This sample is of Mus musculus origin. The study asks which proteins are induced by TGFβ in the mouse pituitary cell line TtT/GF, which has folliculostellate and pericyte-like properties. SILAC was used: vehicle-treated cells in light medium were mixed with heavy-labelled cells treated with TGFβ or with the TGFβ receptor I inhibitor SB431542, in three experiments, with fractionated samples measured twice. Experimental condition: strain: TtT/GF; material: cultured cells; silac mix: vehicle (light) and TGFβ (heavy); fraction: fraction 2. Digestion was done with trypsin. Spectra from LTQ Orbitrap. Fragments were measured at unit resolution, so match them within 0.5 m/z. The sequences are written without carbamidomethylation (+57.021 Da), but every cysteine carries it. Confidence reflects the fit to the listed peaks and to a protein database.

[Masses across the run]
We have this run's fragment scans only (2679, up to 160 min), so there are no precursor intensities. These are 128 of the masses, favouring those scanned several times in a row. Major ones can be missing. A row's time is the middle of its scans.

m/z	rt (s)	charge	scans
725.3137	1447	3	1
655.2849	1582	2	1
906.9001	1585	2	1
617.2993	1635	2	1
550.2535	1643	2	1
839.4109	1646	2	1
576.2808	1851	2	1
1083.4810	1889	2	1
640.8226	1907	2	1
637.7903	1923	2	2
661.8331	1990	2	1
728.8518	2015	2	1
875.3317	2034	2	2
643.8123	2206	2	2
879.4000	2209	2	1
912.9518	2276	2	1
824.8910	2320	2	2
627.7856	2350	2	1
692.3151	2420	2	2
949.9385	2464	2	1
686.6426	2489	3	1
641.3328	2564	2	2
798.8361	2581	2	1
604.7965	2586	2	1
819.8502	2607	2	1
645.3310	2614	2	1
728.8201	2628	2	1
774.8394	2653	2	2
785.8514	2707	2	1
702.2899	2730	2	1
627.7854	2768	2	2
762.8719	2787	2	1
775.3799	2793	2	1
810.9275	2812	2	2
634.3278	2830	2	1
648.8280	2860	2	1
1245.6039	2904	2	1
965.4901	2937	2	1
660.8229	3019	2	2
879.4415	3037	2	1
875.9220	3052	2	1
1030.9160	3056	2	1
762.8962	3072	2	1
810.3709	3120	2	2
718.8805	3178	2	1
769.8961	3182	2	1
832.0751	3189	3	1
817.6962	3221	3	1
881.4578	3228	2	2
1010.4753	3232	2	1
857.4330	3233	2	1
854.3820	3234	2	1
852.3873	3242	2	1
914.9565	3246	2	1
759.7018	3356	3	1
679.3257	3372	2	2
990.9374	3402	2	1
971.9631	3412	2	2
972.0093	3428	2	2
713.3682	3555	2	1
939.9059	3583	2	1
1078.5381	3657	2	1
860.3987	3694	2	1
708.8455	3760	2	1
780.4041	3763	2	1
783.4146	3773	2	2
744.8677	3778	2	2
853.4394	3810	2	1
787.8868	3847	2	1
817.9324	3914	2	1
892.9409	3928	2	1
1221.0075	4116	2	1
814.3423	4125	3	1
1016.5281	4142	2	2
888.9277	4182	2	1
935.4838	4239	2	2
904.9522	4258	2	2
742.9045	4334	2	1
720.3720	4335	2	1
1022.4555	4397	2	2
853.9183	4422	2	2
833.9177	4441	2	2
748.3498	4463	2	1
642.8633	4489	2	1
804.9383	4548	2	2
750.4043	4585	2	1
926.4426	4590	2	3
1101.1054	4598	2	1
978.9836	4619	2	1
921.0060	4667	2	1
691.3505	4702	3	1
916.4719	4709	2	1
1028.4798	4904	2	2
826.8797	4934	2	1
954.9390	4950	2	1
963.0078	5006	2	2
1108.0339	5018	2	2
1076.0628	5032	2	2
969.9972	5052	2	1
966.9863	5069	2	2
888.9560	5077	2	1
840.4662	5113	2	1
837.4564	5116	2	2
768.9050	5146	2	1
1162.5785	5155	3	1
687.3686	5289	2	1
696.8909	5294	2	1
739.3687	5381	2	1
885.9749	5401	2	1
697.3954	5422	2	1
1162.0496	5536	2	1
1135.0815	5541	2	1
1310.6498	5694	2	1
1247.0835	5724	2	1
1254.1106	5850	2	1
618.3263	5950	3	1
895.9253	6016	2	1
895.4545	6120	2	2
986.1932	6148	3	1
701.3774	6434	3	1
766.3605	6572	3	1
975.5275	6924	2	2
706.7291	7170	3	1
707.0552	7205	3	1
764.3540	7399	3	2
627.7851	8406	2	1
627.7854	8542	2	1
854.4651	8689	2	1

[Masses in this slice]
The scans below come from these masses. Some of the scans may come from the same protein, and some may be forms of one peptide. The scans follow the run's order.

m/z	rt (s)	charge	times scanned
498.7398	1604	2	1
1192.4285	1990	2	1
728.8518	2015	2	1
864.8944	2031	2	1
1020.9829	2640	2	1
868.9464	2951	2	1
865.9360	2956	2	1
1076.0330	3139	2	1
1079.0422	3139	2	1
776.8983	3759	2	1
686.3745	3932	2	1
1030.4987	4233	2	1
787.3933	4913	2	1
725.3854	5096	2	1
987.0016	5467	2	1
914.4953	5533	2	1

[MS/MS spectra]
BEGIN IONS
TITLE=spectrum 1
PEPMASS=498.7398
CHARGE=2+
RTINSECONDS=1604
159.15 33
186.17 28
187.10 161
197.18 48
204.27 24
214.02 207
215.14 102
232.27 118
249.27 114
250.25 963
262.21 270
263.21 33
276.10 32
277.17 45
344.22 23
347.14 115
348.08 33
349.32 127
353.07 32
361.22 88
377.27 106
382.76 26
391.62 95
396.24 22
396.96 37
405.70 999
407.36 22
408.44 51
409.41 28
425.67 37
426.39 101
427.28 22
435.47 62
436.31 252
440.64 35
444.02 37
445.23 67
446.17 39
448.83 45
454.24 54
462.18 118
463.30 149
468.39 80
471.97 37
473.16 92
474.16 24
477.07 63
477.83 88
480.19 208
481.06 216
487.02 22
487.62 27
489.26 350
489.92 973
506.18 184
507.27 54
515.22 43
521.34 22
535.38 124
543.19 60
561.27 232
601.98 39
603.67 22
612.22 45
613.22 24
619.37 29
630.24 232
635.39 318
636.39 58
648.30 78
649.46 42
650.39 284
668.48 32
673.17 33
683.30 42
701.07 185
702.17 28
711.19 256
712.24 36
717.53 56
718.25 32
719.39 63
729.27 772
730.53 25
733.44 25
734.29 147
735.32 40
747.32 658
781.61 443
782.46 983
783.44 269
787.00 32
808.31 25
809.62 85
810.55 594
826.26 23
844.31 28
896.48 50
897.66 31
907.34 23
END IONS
Assignment: ADCDVSVPK(+6) (high, 99%)
Protein: AHNAK nucleoprotein (Ahnak, E9Q616)
Peak annotations: 250.25: y2; 349.32: y3; 436.31: y4; 535.38: y5; 650.39: y6; 810.55: y7; 405.70: y7++; 463.30: y8++; 187.10: b2; 347.14: b3; 462.18: b4; 561.27: b5; 648.30: b6; 747.32: b7; 844.31: b8; 232.27: y2-H2O; 543.19: b5-H2O; 630.24: b6-H2O; 729.27: b7-H2O; 159.15: a2; 489.92: precursor-H2O++; 649.46: b6 13C

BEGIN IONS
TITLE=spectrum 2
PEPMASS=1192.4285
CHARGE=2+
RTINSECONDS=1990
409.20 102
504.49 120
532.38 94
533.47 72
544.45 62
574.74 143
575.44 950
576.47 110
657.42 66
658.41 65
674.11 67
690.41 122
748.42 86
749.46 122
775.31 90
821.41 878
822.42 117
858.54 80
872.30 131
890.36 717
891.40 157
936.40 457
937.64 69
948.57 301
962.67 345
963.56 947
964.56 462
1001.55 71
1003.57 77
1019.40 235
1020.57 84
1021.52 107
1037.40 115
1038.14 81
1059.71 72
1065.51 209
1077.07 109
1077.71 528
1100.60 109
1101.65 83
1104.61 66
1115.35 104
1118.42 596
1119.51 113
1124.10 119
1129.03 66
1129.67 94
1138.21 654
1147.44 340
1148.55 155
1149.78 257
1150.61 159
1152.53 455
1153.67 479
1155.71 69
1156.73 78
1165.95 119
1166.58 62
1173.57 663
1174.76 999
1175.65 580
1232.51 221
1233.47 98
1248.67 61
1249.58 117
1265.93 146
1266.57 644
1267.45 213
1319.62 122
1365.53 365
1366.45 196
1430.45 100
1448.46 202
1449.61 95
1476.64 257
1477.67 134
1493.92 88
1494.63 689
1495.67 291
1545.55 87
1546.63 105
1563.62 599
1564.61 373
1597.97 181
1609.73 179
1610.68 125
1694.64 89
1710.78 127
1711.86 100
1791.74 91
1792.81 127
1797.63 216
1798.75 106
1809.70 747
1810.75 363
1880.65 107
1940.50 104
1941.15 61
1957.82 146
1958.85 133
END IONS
Assignment: HCECSTDEVNSEDMDAYCR(+6) (high, 99%)
Protein: Integrin beta-1 (Itgb1, P09055)
Peak annotations: 575.44: y4; 690.41: y5; 821.41: y6; 936.40: y7; 1065.51: y8; 1152.53: y9; 1266.57: y10; 1365.53: y11; 1494.63: y12; 1609.73: y13; 1710.78: y14; 1797.63: y15; 1957.82: y16; 1124.10: y18++; 775.31: b6; 890.36: b7; 1019.40: b8; 1118.42: b9; 1232.51: b10; 1319.62: b11; 1448.46: b12; 1563.62: b13; 1694.64: b14; 1809.70: b15; 1880.65: b16; 1248.67: y10-H2O; 1249.58: y10-NH3; 1476.64: y12-H2O; 409.20: b3-H2O; 872.30: b7-H2O; 1001.55: b8-H2O; 1545.55: b13-H2O; 1546.63: b13-NH3; 1791.74: b15-H2O; 576.47: y4 13C; 822.42: y6 13C; 891.40: b7 13C; 1020.57: b8 13C; 1119.51: b9 13C; 1233.47: b10 13C; 1267.45: y10 13C; 1366.45: y11 13C; 1449.61: b12 13C; 1495.67: y12 13C; 1564.61: b13 13C; 1610.68: y13 13C; 1711.86: y14 13C; 1798.75: y15 13C; 1810.75: b15 13C; 1958.85: y16 13C

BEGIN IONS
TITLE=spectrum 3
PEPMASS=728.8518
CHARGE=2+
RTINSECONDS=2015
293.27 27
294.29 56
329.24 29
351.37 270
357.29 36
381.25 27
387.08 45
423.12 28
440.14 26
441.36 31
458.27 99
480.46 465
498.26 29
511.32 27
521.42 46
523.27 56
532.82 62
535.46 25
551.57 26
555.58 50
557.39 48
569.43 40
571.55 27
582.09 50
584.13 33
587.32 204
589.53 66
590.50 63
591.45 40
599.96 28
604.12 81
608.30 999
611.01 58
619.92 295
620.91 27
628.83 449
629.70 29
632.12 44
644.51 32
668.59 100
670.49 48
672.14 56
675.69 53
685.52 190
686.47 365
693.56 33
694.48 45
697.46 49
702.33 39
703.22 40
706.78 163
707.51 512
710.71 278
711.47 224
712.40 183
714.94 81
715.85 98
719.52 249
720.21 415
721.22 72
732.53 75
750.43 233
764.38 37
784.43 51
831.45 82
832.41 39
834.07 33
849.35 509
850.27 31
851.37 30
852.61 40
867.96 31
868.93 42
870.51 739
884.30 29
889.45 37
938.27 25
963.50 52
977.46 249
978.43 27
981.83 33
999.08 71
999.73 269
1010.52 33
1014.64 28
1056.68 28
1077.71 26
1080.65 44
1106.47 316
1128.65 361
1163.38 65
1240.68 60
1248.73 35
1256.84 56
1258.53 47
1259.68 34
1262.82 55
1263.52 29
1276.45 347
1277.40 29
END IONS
Assignment: AEQEEYVQEGIR(+6) (high, 99%)
Protein: Unconventional myosin-If (Myo1f, P70248) (or a close relative)
Peak annotations: 294.29: y2; 351.37: y3; 480.46: y4; 608.30: y5; 707.51: y6; 870.51: y7; 999.73: y8; 1128.65: y9; 1256.84: y10; 628.83: y10++; 329.24: b3; 458.27: b4; 587.32: b5; 750.43: b6; 849.35: b7; 977.46: b8; 1106.47: b9; 1276.45: b11; 852.61: y7-H2O; 619.92: y10-H2O++; 441.36: b4-NH3; 569.43: b5-H2O; 831.45: b7-H2O; 720.21: precursor-H2O++; 850.27: b7 13C; 978.43: b8 13C; 1277.40: b11 13C

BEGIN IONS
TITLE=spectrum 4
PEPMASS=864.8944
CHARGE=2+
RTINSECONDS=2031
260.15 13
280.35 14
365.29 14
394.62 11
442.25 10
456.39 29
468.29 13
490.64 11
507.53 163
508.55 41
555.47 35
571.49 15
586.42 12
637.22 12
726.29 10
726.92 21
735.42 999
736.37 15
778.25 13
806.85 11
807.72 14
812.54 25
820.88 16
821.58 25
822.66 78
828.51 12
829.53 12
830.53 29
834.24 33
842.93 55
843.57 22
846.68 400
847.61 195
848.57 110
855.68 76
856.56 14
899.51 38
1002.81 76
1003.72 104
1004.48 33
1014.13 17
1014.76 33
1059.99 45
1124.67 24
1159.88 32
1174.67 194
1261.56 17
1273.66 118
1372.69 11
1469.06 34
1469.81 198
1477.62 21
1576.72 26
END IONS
Assignment: CVPVVCDSSQESEVK(+6) (high, 99%)
Protein: Dehydrogenase/reductase SDR family member 1 (Dhrs1, Q99L04)
Peak annotations: 1014.76: y9; 1174.67: y10; 1273.66: y11; 1469.81: y13; 735.42: y13++; 456.39: b4; 555.47: b5; 830.53: b7; 1477.62: b13; 1576.72: b14

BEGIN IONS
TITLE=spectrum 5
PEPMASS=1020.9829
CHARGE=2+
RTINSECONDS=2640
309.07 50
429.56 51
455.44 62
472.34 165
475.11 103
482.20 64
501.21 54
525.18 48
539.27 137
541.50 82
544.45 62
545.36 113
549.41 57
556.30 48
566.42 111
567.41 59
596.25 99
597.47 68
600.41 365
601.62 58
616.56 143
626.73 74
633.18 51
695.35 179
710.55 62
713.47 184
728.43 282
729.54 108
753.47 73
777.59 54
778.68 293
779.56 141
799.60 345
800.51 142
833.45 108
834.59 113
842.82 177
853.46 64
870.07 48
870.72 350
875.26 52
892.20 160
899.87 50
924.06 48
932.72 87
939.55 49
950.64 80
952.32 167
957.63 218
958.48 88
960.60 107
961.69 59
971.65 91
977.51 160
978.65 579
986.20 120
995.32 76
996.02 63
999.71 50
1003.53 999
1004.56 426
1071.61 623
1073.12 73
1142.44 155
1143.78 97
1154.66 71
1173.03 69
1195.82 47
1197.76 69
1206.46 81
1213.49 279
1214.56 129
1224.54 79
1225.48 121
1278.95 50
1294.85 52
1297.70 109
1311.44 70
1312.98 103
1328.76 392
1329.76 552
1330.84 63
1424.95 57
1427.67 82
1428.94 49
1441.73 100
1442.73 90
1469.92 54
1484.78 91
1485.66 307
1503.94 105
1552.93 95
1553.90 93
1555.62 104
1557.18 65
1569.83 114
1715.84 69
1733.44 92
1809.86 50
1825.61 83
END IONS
Assignment: EEVQAGVDAANSAAQQYQR(+6) (high, 99%)
Protein: Ras GTPase-activating-like protein IQGAP1 (Iqgap1, Q9JKF1)
Peak annotations: 472.34: y3; 600.41: y4; 728.43: y5; 799.60: y6; 870.72: y7; 957.63: y8; 1071.61: y9; 1328.76: y12; 1427.67: y13; 1484.78: y14; 778.68: y15++; 842.82: y16++; 892.20: y17++; 713.47: b7; 1441.73: b15; 1569.83: b16; 455.44: y3-NH3; 710.55: y5-H2O; 853.46: y7-NH3; 939.55: y8-H2O; 1195.82: y11-H2O; 833.45: y16-H2O++; 539.27: b5-H2O; 596.25: b6-H2O; 695.35: b7-H2O; 1154.66: b12-NH3; 1224.54: b13-H2O; 1715.84: b17-NH3; 729.54: y5 13C; 800.51: y6 13C; 958.48: y8 13C; 1442.73: b15 13C

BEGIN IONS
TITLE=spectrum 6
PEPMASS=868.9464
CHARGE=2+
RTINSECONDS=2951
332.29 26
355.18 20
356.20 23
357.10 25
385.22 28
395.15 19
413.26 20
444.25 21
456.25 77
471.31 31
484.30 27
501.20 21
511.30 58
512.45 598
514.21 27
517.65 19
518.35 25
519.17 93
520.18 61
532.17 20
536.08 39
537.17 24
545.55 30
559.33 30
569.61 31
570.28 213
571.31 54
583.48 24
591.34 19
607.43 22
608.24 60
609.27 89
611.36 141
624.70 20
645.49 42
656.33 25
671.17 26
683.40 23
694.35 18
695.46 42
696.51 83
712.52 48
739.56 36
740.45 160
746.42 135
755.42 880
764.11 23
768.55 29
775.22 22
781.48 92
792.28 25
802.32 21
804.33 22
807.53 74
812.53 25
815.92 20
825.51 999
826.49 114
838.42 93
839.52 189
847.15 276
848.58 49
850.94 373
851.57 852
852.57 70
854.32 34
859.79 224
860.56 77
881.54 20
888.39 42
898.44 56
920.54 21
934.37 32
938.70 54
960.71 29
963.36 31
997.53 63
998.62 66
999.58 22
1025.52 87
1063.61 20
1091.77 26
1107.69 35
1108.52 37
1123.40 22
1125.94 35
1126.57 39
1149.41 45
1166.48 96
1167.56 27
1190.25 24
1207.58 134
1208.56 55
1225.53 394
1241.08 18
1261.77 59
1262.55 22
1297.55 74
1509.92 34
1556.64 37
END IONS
Assignment: INPDGSQSVVEVPYAR(+6) (high, 99%)
Protein: Protein canopy homolog 2 (Cnpy2, Q9QXT0)
Peak annotations: 512.45: y4; 611.36: y5; 740.45: y6; 839.52: y7; 1025.52: y9; 1297.55: y12; 755.42: y14++; 712.52: b7; 898.44: b9; 997.53: b10; 1126.57: b11; 1225.53: b12; 1556.64: b15; 920.54: y8-H2O; 746.42: y14-H2O++; 694.35: b7-H2O; 781.48: b8-H2O; 881.54: b9-NH3; 1108.52: b11-H2O; 1207.58: b12-H2O; 859.79: precursor-H2O++

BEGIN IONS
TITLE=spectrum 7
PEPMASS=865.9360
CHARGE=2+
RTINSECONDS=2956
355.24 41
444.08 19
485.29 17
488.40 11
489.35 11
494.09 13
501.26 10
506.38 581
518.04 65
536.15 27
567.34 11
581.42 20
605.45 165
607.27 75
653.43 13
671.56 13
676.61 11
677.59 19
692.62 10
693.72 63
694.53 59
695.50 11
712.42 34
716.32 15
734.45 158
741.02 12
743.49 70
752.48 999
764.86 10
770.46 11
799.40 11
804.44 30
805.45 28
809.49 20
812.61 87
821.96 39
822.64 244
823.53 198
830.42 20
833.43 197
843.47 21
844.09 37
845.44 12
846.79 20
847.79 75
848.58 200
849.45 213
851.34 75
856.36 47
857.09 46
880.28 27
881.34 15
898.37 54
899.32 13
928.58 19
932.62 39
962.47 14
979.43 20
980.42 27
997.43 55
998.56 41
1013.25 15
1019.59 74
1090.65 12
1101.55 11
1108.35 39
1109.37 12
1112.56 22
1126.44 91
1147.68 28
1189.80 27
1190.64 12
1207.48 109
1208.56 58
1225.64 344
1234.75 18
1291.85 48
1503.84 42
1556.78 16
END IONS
Relative to scan 6, this peptide measures about 6.02 Da lighter. Shared peaks include scan 6's b7, b9, b10, b11 and b12. Shifted by that mass: that scan's y4 to 506.38, y5 to 605.45, y6 to 734.45, y7 to 833.43, y9 to 1019.59.
Assignment: INPDGSQSVVEVPYAR (high, 99%)
Protein: Protein canopy homolog 2 (Cnpy2, Q9QXT0)
Peak annotations: 506.38: y4; 605.45: y5; 734.45: y6; 833.43: y7; 932.62: y8; 1019.59: y9; 1147.68: y10; 1291.85: y12; 1503.84: y14; 752.48: y14++; 712.42: b7; 898.37: b9; 997.43: b10; 1126.44: b11; 1225.64: b12; 979.43: b10-H2O; 980.42: b10-NH3; 1207.48: b12-H2O; 857.09: precursor-H2O++; 899.32: b9 13C; 998.56: b10 13C

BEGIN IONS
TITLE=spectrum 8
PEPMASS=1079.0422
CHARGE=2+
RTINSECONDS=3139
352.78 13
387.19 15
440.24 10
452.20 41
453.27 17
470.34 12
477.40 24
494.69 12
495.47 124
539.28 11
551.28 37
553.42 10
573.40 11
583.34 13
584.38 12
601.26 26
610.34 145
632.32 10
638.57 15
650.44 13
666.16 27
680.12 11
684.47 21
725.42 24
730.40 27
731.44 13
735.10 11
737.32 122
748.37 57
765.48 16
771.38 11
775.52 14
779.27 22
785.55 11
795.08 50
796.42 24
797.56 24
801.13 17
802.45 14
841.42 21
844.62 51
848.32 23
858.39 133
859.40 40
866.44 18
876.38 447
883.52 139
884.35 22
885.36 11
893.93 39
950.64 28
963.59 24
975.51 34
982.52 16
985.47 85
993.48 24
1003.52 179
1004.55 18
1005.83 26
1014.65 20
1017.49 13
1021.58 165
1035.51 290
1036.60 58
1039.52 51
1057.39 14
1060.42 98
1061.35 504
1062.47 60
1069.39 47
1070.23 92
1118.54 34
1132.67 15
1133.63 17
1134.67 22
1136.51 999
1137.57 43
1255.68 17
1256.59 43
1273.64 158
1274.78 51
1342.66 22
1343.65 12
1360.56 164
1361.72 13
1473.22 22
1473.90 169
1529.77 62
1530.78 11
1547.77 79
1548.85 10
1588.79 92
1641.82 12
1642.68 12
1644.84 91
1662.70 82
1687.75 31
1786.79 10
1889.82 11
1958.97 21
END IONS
Assignment: EQIVVDLSHPGVSADDQVSR(+6) (high, 99%)
Protein: UDP-glucose 6-dehydrogenase (Ugdh, O70475)
Peak annotations: 495.47: y4; 610.34: y5; 725.42: y6; 796.42: y7; 883.52: y8; 1039.52: y10; 1136.51: y11; 1273.64: y12; 1360.56: y13; 1473.90: y14; 737.32: y14++; 1588.79: y15; 795.08: y15++; 1687.75: y16; 844.62: y16++; 893.93: y17++; 950.64: y18++; 684.47: b6; 797.56: b7; 1021.58: b9; 1547.77: b15; 1662.70: b16; 477.40: y4-H2O; 1342.66: y13-H2O; 452.20: b4-H2O; 551.28: b5-H2O; 1003.52: b9-H2O; 1529.77: b15-H2O; 1644.84: b16-H2O; 1958.97: b19-H2O; 993.48: a9; 1070.23: precursor-H2O++; 1137.57: y11 13C; 1548.85: b15 13C

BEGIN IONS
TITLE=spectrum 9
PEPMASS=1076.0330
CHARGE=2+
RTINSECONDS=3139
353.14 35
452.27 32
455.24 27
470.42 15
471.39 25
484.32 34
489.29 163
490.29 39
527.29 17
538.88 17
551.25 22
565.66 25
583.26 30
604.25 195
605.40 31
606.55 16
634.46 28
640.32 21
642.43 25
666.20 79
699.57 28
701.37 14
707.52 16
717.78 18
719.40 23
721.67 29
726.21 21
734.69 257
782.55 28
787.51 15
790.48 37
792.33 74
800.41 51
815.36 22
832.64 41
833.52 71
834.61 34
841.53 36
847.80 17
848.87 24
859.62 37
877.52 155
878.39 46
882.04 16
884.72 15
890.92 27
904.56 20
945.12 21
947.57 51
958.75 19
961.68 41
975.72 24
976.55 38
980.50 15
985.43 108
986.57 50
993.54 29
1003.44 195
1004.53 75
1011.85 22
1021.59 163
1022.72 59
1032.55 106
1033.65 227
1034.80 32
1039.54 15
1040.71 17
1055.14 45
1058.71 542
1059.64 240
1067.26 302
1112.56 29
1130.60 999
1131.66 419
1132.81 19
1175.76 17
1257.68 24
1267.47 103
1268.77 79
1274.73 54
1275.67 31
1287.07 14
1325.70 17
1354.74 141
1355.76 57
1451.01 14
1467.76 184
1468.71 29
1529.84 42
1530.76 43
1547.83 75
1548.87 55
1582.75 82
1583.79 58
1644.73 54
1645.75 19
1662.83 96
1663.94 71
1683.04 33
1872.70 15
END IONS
Compared with scan 8, the neutral mass is about 6.02 Da lighter. Shared peaks include scan 8's b9, b15 and b16. Shifted by that mass: that scan's y4 to 489.29, y5 to 604.25, y6 to 719.40, y7 to 790.48, y8 to 877.52.
Assignment: EQIVVDLSHPGVSADDQVSR (high, 99%)
Protein: UDP-glucose 6-dehydrogenase (Ugdh, O70475)
Peak annotations: 489.29: y4; 604.25: y5; 719.40: y6; 790.48: y7; 877.52: y8; 976.55: y9; 1033.65: y10; 1130.60: y11; 1267.47: y12; 634.46: y12++; 1354.74: y13; 1467.76: y14; 734.69: y14++; 1582.75: y15; 841.53: y16++; 947.57: y18++; 1021.59: b9; 1274.73: b12; 1547.83: b15; 1662.83: b16; 471.39: y4-H2O; 1112.56: y11-H2O; 353.14: b3-H2O; 452.27: b4-H2O; 1003.44: b9-H2O; 1257.68: b12-NH3; 1529.84: b15-H2O; 993.54: a9; 1067.26: precursor-H2O++; 490.29: y4 13C; 605.40: y5 13C; 878.39: y8 13C; 1022.72: b9 13C; 1034.80: y10 13C; 1131.66: y11 13C; 1275.67: b12 13C; 1355.76: y13 13C; 1468.71: y14 13C; 1548.87: b15 13C; 1583.79: y15 13C

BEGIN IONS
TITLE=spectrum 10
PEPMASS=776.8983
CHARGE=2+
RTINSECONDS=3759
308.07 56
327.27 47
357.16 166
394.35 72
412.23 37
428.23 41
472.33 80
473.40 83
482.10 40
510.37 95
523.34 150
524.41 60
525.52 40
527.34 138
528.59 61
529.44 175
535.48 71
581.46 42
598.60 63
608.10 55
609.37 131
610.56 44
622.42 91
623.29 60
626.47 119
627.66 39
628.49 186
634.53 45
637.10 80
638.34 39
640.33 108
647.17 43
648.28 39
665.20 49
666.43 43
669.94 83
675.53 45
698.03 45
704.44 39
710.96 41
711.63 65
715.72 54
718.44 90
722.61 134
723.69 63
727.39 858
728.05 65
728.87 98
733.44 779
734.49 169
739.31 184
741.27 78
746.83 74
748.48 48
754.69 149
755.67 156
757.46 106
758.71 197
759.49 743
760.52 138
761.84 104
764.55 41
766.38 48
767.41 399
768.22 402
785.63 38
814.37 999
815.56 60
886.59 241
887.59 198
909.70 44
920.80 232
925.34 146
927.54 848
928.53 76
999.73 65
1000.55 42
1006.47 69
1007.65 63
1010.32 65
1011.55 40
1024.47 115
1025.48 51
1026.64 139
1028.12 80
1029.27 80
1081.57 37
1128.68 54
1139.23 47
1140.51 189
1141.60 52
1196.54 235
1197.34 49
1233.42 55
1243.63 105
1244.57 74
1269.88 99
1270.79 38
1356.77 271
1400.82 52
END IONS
Assignment: VPSENVLGEVGDGFK(+6) (high, 99%)
Protein: Very long-chain specific acyl-CoA dehydrogenase, mitochondrial (Acadvl, P50544)
Peak annotations: 357.16: y3; 472.33: y4; 529.44: y5; 628.49: y6; 757.46: y7; 814.37: y8; 927.54: y9; 1026.64: y10; 1140.51: y11; 1269.88: y12; 1356.77: y13; 727.39: y14++; 527.34: b5; 626.47: b6; 925.34: b9; 1024.47: b10; 1081.57: b11; 1196.54: b12; 1400.82: b14; 510.37: b5-NH3; 609.37: b6-NH3; 1006.47: b10-H2O; 739.31: b7 or y7-H2O; 768.22: precursor-H2O++; 610.56: b6-NH3 13C; 627.66: b6 13C; 815.56: y8 13C; 928.53: y9 13C; 1025.48: b10 13C; 1141.60: y11 13C; 1197.34: b12 13C; 1270.79: y12 13C

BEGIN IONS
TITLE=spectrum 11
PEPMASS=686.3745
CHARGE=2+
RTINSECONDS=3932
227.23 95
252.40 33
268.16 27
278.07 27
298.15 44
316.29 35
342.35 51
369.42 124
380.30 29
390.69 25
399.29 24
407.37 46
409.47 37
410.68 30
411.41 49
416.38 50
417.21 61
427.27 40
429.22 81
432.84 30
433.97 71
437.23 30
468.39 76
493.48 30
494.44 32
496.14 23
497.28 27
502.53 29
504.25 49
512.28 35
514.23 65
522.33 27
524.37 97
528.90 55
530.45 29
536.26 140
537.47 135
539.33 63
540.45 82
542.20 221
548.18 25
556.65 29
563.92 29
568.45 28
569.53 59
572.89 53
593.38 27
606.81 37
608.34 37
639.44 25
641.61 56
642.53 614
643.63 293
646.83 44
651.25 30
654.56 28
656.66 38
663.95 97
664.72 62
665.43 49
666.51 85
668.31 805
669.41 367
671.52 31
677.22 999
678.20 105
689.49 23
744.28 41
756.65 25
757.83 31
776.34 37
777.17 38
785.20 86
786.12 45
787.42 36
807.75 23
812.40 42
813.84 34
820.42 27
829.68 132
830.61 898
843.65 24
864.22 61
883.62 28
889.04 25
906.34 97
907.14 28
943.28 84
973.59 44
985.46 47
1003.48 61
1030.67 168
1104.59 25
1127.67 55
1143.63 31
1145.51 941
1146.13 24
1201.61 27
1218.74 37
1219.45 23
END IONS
Assignment: IIDSLFNTVTDK(+6) (high, 99%)
Protein: UDP-glucose 6-dehydrogenase (Ugdh, O70475)
Peak annotations: 268.16: y2; 369.42: y3; 468.39: y4; 830.61: y7; 943.28: y8; 1030.67: y9; 1145.51: y10; 227.23: b2; 429.22: b4; 542.20: b5; 689.49: b6; 1003.48: b9; 1104.59: b10; 665.43: y6-H2O; 666.51: y6-NH3; 1127.67: y10-H2O; 411.41: b4-H2O; 524.37: b5-H2O; 671.52: b6-H2O; 1201.61: b11-H2O; 677.22: precursor-H2O++

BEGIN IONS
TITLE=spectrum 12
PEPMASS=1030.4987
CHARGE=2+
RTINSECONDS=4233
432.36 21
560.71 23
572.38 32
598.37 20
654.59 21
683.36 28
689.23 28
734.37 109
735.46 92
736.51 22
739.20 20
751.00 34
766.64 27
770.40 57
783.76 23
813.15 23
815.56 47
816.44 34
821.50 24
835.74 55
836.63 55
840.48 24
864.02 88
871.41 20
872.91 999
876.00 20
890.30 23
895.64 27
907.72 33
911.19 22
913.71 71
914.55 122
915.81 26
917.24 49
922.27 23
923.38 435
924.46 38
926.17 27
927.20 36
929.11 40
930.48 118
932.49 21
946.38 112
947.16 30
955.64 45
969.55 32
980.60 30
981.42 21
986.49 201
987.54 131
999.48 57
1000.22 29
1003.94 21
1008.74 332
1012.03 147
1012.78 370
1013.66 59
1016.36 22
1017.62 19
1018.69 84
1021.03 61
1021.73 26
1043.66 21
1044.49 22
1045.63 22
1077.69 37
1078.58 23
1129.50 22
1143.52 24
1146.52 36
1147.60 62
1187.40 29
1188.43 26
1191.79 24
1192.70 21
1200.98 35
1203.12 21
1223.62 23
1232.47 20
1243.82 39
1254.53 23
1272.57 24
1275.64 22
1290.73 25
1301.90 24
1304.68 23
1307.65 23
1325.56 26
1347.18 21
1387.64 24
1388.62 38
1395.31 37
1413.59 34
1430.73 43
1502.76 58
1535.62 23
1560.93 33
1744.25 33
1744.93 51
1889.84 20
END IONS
Assignment: TLTPSGDLQETFSGMDQVK(+6) (high, 99%)
Protein: Presequence protease, mitochondrial (Pitrm1, Q8K411)
Peak annotations: 683.36: y6; 770.40: y7; 1018.69: y9; 1147.60: y10; 1275.64: y11; 1388.62: y12; 1560.93: y14; 1744.93: y16; 872.91: y16++; 923.38: y17++; 913.71: b9; 1143.52: b11; 1290.73: b12; 864.02: y16-H2O++; 914.55: y17-H2O++; 895.64: b9-H2O; 1889.84: b18-H2O

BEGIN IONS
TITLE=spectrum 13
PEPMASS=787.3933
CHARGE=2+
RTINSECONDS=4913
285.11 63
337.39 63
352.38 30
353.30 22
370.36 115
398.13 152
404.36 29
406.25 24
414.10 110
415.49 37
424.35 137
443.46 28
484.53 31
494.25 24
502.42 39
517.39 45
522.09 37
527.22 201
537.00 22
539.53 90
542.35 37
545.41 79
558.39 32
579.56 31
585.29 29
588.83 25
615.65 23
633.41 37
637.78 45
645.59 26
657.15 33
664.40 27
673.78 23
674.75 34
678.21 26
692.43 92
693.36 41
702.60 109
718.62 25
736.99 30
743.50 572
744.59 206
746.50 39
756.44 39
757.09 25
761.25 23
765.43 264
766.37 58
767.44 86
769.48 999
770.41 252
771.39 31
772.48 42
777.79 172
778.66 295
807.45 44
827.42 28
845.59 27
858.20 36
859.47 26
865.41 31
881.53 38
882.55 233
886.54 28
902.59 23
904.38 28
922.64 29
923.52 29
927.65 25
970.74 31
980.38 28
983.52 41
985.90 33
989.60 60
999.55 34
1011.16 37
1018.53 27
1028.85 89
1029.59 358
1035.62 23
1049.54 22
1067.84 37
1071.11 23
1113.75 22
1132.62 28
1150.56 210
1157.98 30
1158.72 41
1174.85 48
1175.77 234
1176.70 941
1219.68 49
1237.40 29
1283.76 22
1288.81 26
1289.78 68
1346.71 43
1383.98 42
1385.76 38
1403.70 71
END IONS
Assignment: GIGGIFFDDLDSPSK(+6) (high, 99%)
Protein: Oxygen-dependent coproporphyrinogen-III oxidase, mitochondrial (Cpox, P36552)
Peak annotations: 337.39: y3; 424.35: y4; 539.53: y5; 767.44: y7; 882.55: y8; 1029.59: y9; 1176.70: y10; 1289.78: y11; 1346.71: y12; 702.60: y13++; 285.11: b4; 398.13: b5; 545.41: b6; 692.43: b7; 807.45: b8; 922.64: b9; 1035.62: b10; 1150.56: b11; 1158.72: y10-H2O; 1385.76: y13-H2O; 527.22: b6-H2O; 1132.62: b11-H2O; 1219.68: b12-H2O; 370.36: a5; 517.39: a6; 778.66: precursor-H2O++; 693.36: b7 13C

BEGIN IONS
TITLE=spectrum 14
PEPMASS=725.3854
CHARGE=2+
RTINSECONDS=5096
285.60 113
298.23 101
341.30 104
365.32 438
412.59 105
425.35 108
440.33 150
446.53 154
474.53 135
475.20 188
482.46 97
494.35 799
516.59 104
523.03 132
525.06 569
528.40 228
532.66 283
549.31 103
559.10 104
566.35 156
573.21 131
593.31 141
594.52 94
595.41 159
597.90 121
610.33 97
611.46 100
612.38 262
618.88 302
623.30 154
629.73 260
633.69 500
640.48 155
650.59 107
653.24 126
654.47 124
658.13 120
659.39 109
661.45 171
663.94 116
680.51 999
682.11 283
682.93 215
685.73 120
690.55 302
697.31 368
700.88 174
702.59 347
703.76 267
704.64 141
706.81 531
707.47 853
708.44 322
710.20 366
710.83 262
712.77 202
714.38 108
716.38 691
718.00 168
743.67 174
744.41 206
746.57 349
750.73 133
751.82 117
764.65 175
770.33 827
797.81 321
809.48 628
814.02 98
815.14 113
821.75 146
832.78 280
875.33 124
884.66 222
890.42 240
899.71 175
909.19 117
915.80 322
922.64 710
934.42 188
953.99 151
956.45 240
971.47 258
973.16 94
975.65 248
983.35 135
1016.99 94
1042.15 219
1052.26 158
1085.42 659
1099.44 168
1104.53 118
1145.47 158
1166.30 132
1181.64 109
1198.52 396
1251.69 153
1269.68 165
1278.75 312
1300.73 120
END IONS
Assignment: ALVDELEWEIAR(+6) (high, 99%)
Protein: Protein canopy homolog 2 (Cnpy2, Q9QXT0)
Peak annotations: 365.32: y3; 494.35: y4; 680.51: y5; 809.48: y6; 922.64: y7; 633.69: y10++; 528.40: b5; 770.33: b7; 956.45: b8; 1085.42: b9; 1198.52: b10; 1269.68: b11; 623.30: b6-H2O; 1251.69: b11-H2O; 716.38: precursor-H2O++

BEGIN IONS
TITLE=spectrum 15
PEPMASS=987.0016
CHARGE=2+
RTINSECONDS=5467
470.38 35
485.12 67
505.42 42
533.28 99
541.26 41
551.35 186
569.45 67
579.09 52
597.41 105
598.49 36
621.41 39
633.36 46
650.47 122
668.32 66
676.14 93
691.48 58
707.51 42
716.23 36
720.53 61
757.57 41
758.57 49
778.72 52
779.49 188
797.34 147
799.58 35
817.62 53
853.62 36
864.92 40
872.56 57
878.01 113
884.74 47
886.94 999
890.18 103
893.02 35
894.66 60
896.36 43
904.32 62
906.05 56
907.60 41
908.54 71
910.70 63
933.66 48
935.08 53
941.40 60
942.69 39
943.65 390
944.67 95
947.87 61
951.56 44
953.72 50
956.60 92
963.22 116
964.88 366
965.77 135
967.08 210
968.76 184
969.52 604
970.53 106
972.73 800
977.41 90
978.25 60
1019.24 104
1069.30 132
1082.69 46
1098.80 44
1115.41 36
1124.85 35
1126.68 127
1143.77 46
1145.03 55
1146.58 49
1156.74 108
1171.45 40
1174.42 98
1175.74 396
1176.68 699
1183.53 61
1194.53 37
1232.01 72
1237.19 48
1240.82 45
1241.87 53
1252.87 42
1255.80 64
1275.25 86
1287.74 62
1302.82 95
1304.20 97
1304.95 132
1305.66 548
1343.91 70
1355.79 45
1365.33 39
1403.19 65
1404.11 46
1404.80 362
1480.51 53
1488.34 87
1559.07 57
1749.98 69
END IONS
Assignment: SLPASLVEPDFVMTDFAK(+6) (high, 99%)
Protein: Ubiquitin-like modifier-activating enzyme 1 (Uba1, Q02053)
Peak annotations: 817.62: y7; 964.88: y8; 1176.68: y10; 1305.66: y11; 1404.80: y12; 886.94: y16++; 943.65: y17++; 797.34: b8; 894.66: b9; 1156.74: b11; 1255.80: b12; 1749.98: b16; 799.58: y7-H2O; 1287.74: y11-H2O; 878.01: y16-H2O++; 551.35: b6-H2O; 650.47: b7-H2O; 779.49: b8-H2O; 965.77: y8 13C

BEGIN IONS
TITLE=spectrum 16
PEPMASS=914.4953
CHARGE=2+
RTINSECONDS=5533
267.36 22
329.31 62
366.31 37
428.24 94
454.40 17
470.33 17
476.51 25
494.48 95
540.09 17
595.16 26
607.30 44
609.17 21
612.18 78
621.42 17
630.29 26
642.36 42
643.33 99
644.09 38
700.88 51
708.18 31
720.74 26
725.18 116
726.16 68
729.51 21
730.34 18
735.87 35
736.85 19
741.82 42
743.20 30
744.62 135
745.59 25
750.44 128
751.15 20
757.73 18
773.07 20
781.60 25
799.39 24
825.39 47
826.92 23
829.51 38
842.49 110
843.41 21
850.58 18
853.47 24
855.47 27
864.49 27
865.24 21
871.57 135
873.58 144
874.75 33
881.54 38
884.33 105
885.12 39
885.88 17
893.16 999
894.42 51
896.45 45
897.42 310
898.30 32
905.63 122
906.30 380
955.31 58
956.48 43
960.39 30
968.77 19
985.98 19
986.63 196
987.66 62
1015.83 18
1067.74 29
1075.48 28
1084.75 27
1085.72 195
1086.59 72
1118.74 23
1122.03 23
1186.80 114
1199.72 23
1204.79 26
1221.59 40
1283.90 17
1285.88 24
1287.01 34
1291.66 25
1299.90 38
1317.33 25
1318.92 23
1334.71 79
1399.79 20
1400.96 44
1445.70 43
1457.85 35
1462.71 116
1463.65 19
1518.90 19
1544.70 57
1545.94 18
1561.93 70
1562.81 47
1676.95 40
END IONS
Assignment: no confident match

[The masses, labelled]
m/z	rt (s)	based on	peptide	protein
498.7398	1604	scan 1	ADCDVSVPK(+6)	Ahnak
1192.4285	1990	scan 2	HCECSTDEVNSEDMDAYCR(+6)	Itgb1
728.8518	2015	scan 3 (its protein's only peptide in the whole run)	AEQEEYVQEGIR(+6)	Myo1f (or a close relative) (rests on one peptide)
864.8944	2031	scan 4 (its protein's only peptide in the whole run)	CVPVVCDSSQESEVK(+6)	Dhrs1 (rests on one peptide)
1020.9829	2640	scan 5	EEVQAGVDAANSAAQQYQR(+6)	Iqgap1
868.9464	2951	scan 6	INPDGSQSVVEVPYAR(+6)	Cnpy2
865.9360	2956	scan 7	INPDGSQSVVEVPYAR	Cnpy2
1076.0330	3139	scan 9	EQIVVDLSHPGVSADDQVSR	Ugdh
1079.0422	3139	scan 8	EQIVVDLSHPGVSADDQVSR(+6)	Ugdh
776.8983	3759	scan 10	VPSENVLGEVGDGFK(+6)	Acadvl
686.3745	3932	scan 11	IIDSLFNTVTDK(+6)	Ugdh
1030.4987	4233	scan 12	TLTPSGDLQETFSGMDQVK(+6)	Pitrm1
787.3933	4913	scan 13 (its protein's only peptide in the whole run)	GIGGIFFDDLDSPSK(+6)	Cpox (rests on one peptide)
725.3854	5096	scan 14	ALVDELEWEIAR(+6)	Cnpy2
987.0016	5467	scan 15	SLPASLVEPDFVMTDFAK(+6)	Uba1
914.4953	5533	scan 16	unknown	-

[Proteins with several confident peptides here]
- Scans 6, 7 and 14: 2 peptides of Protein canopy homolog 2 (Cnpy2, Q9QXT0). These scans cover residues 33-44 and 58-73 of its 182 residues.
- Scans 8, 9 and 11: 2 peptides of UDP-glucose 6-dehydrogenase (Ugdh, O70475). These scans cover residues 318-329 and 374-393 of its 493 residues.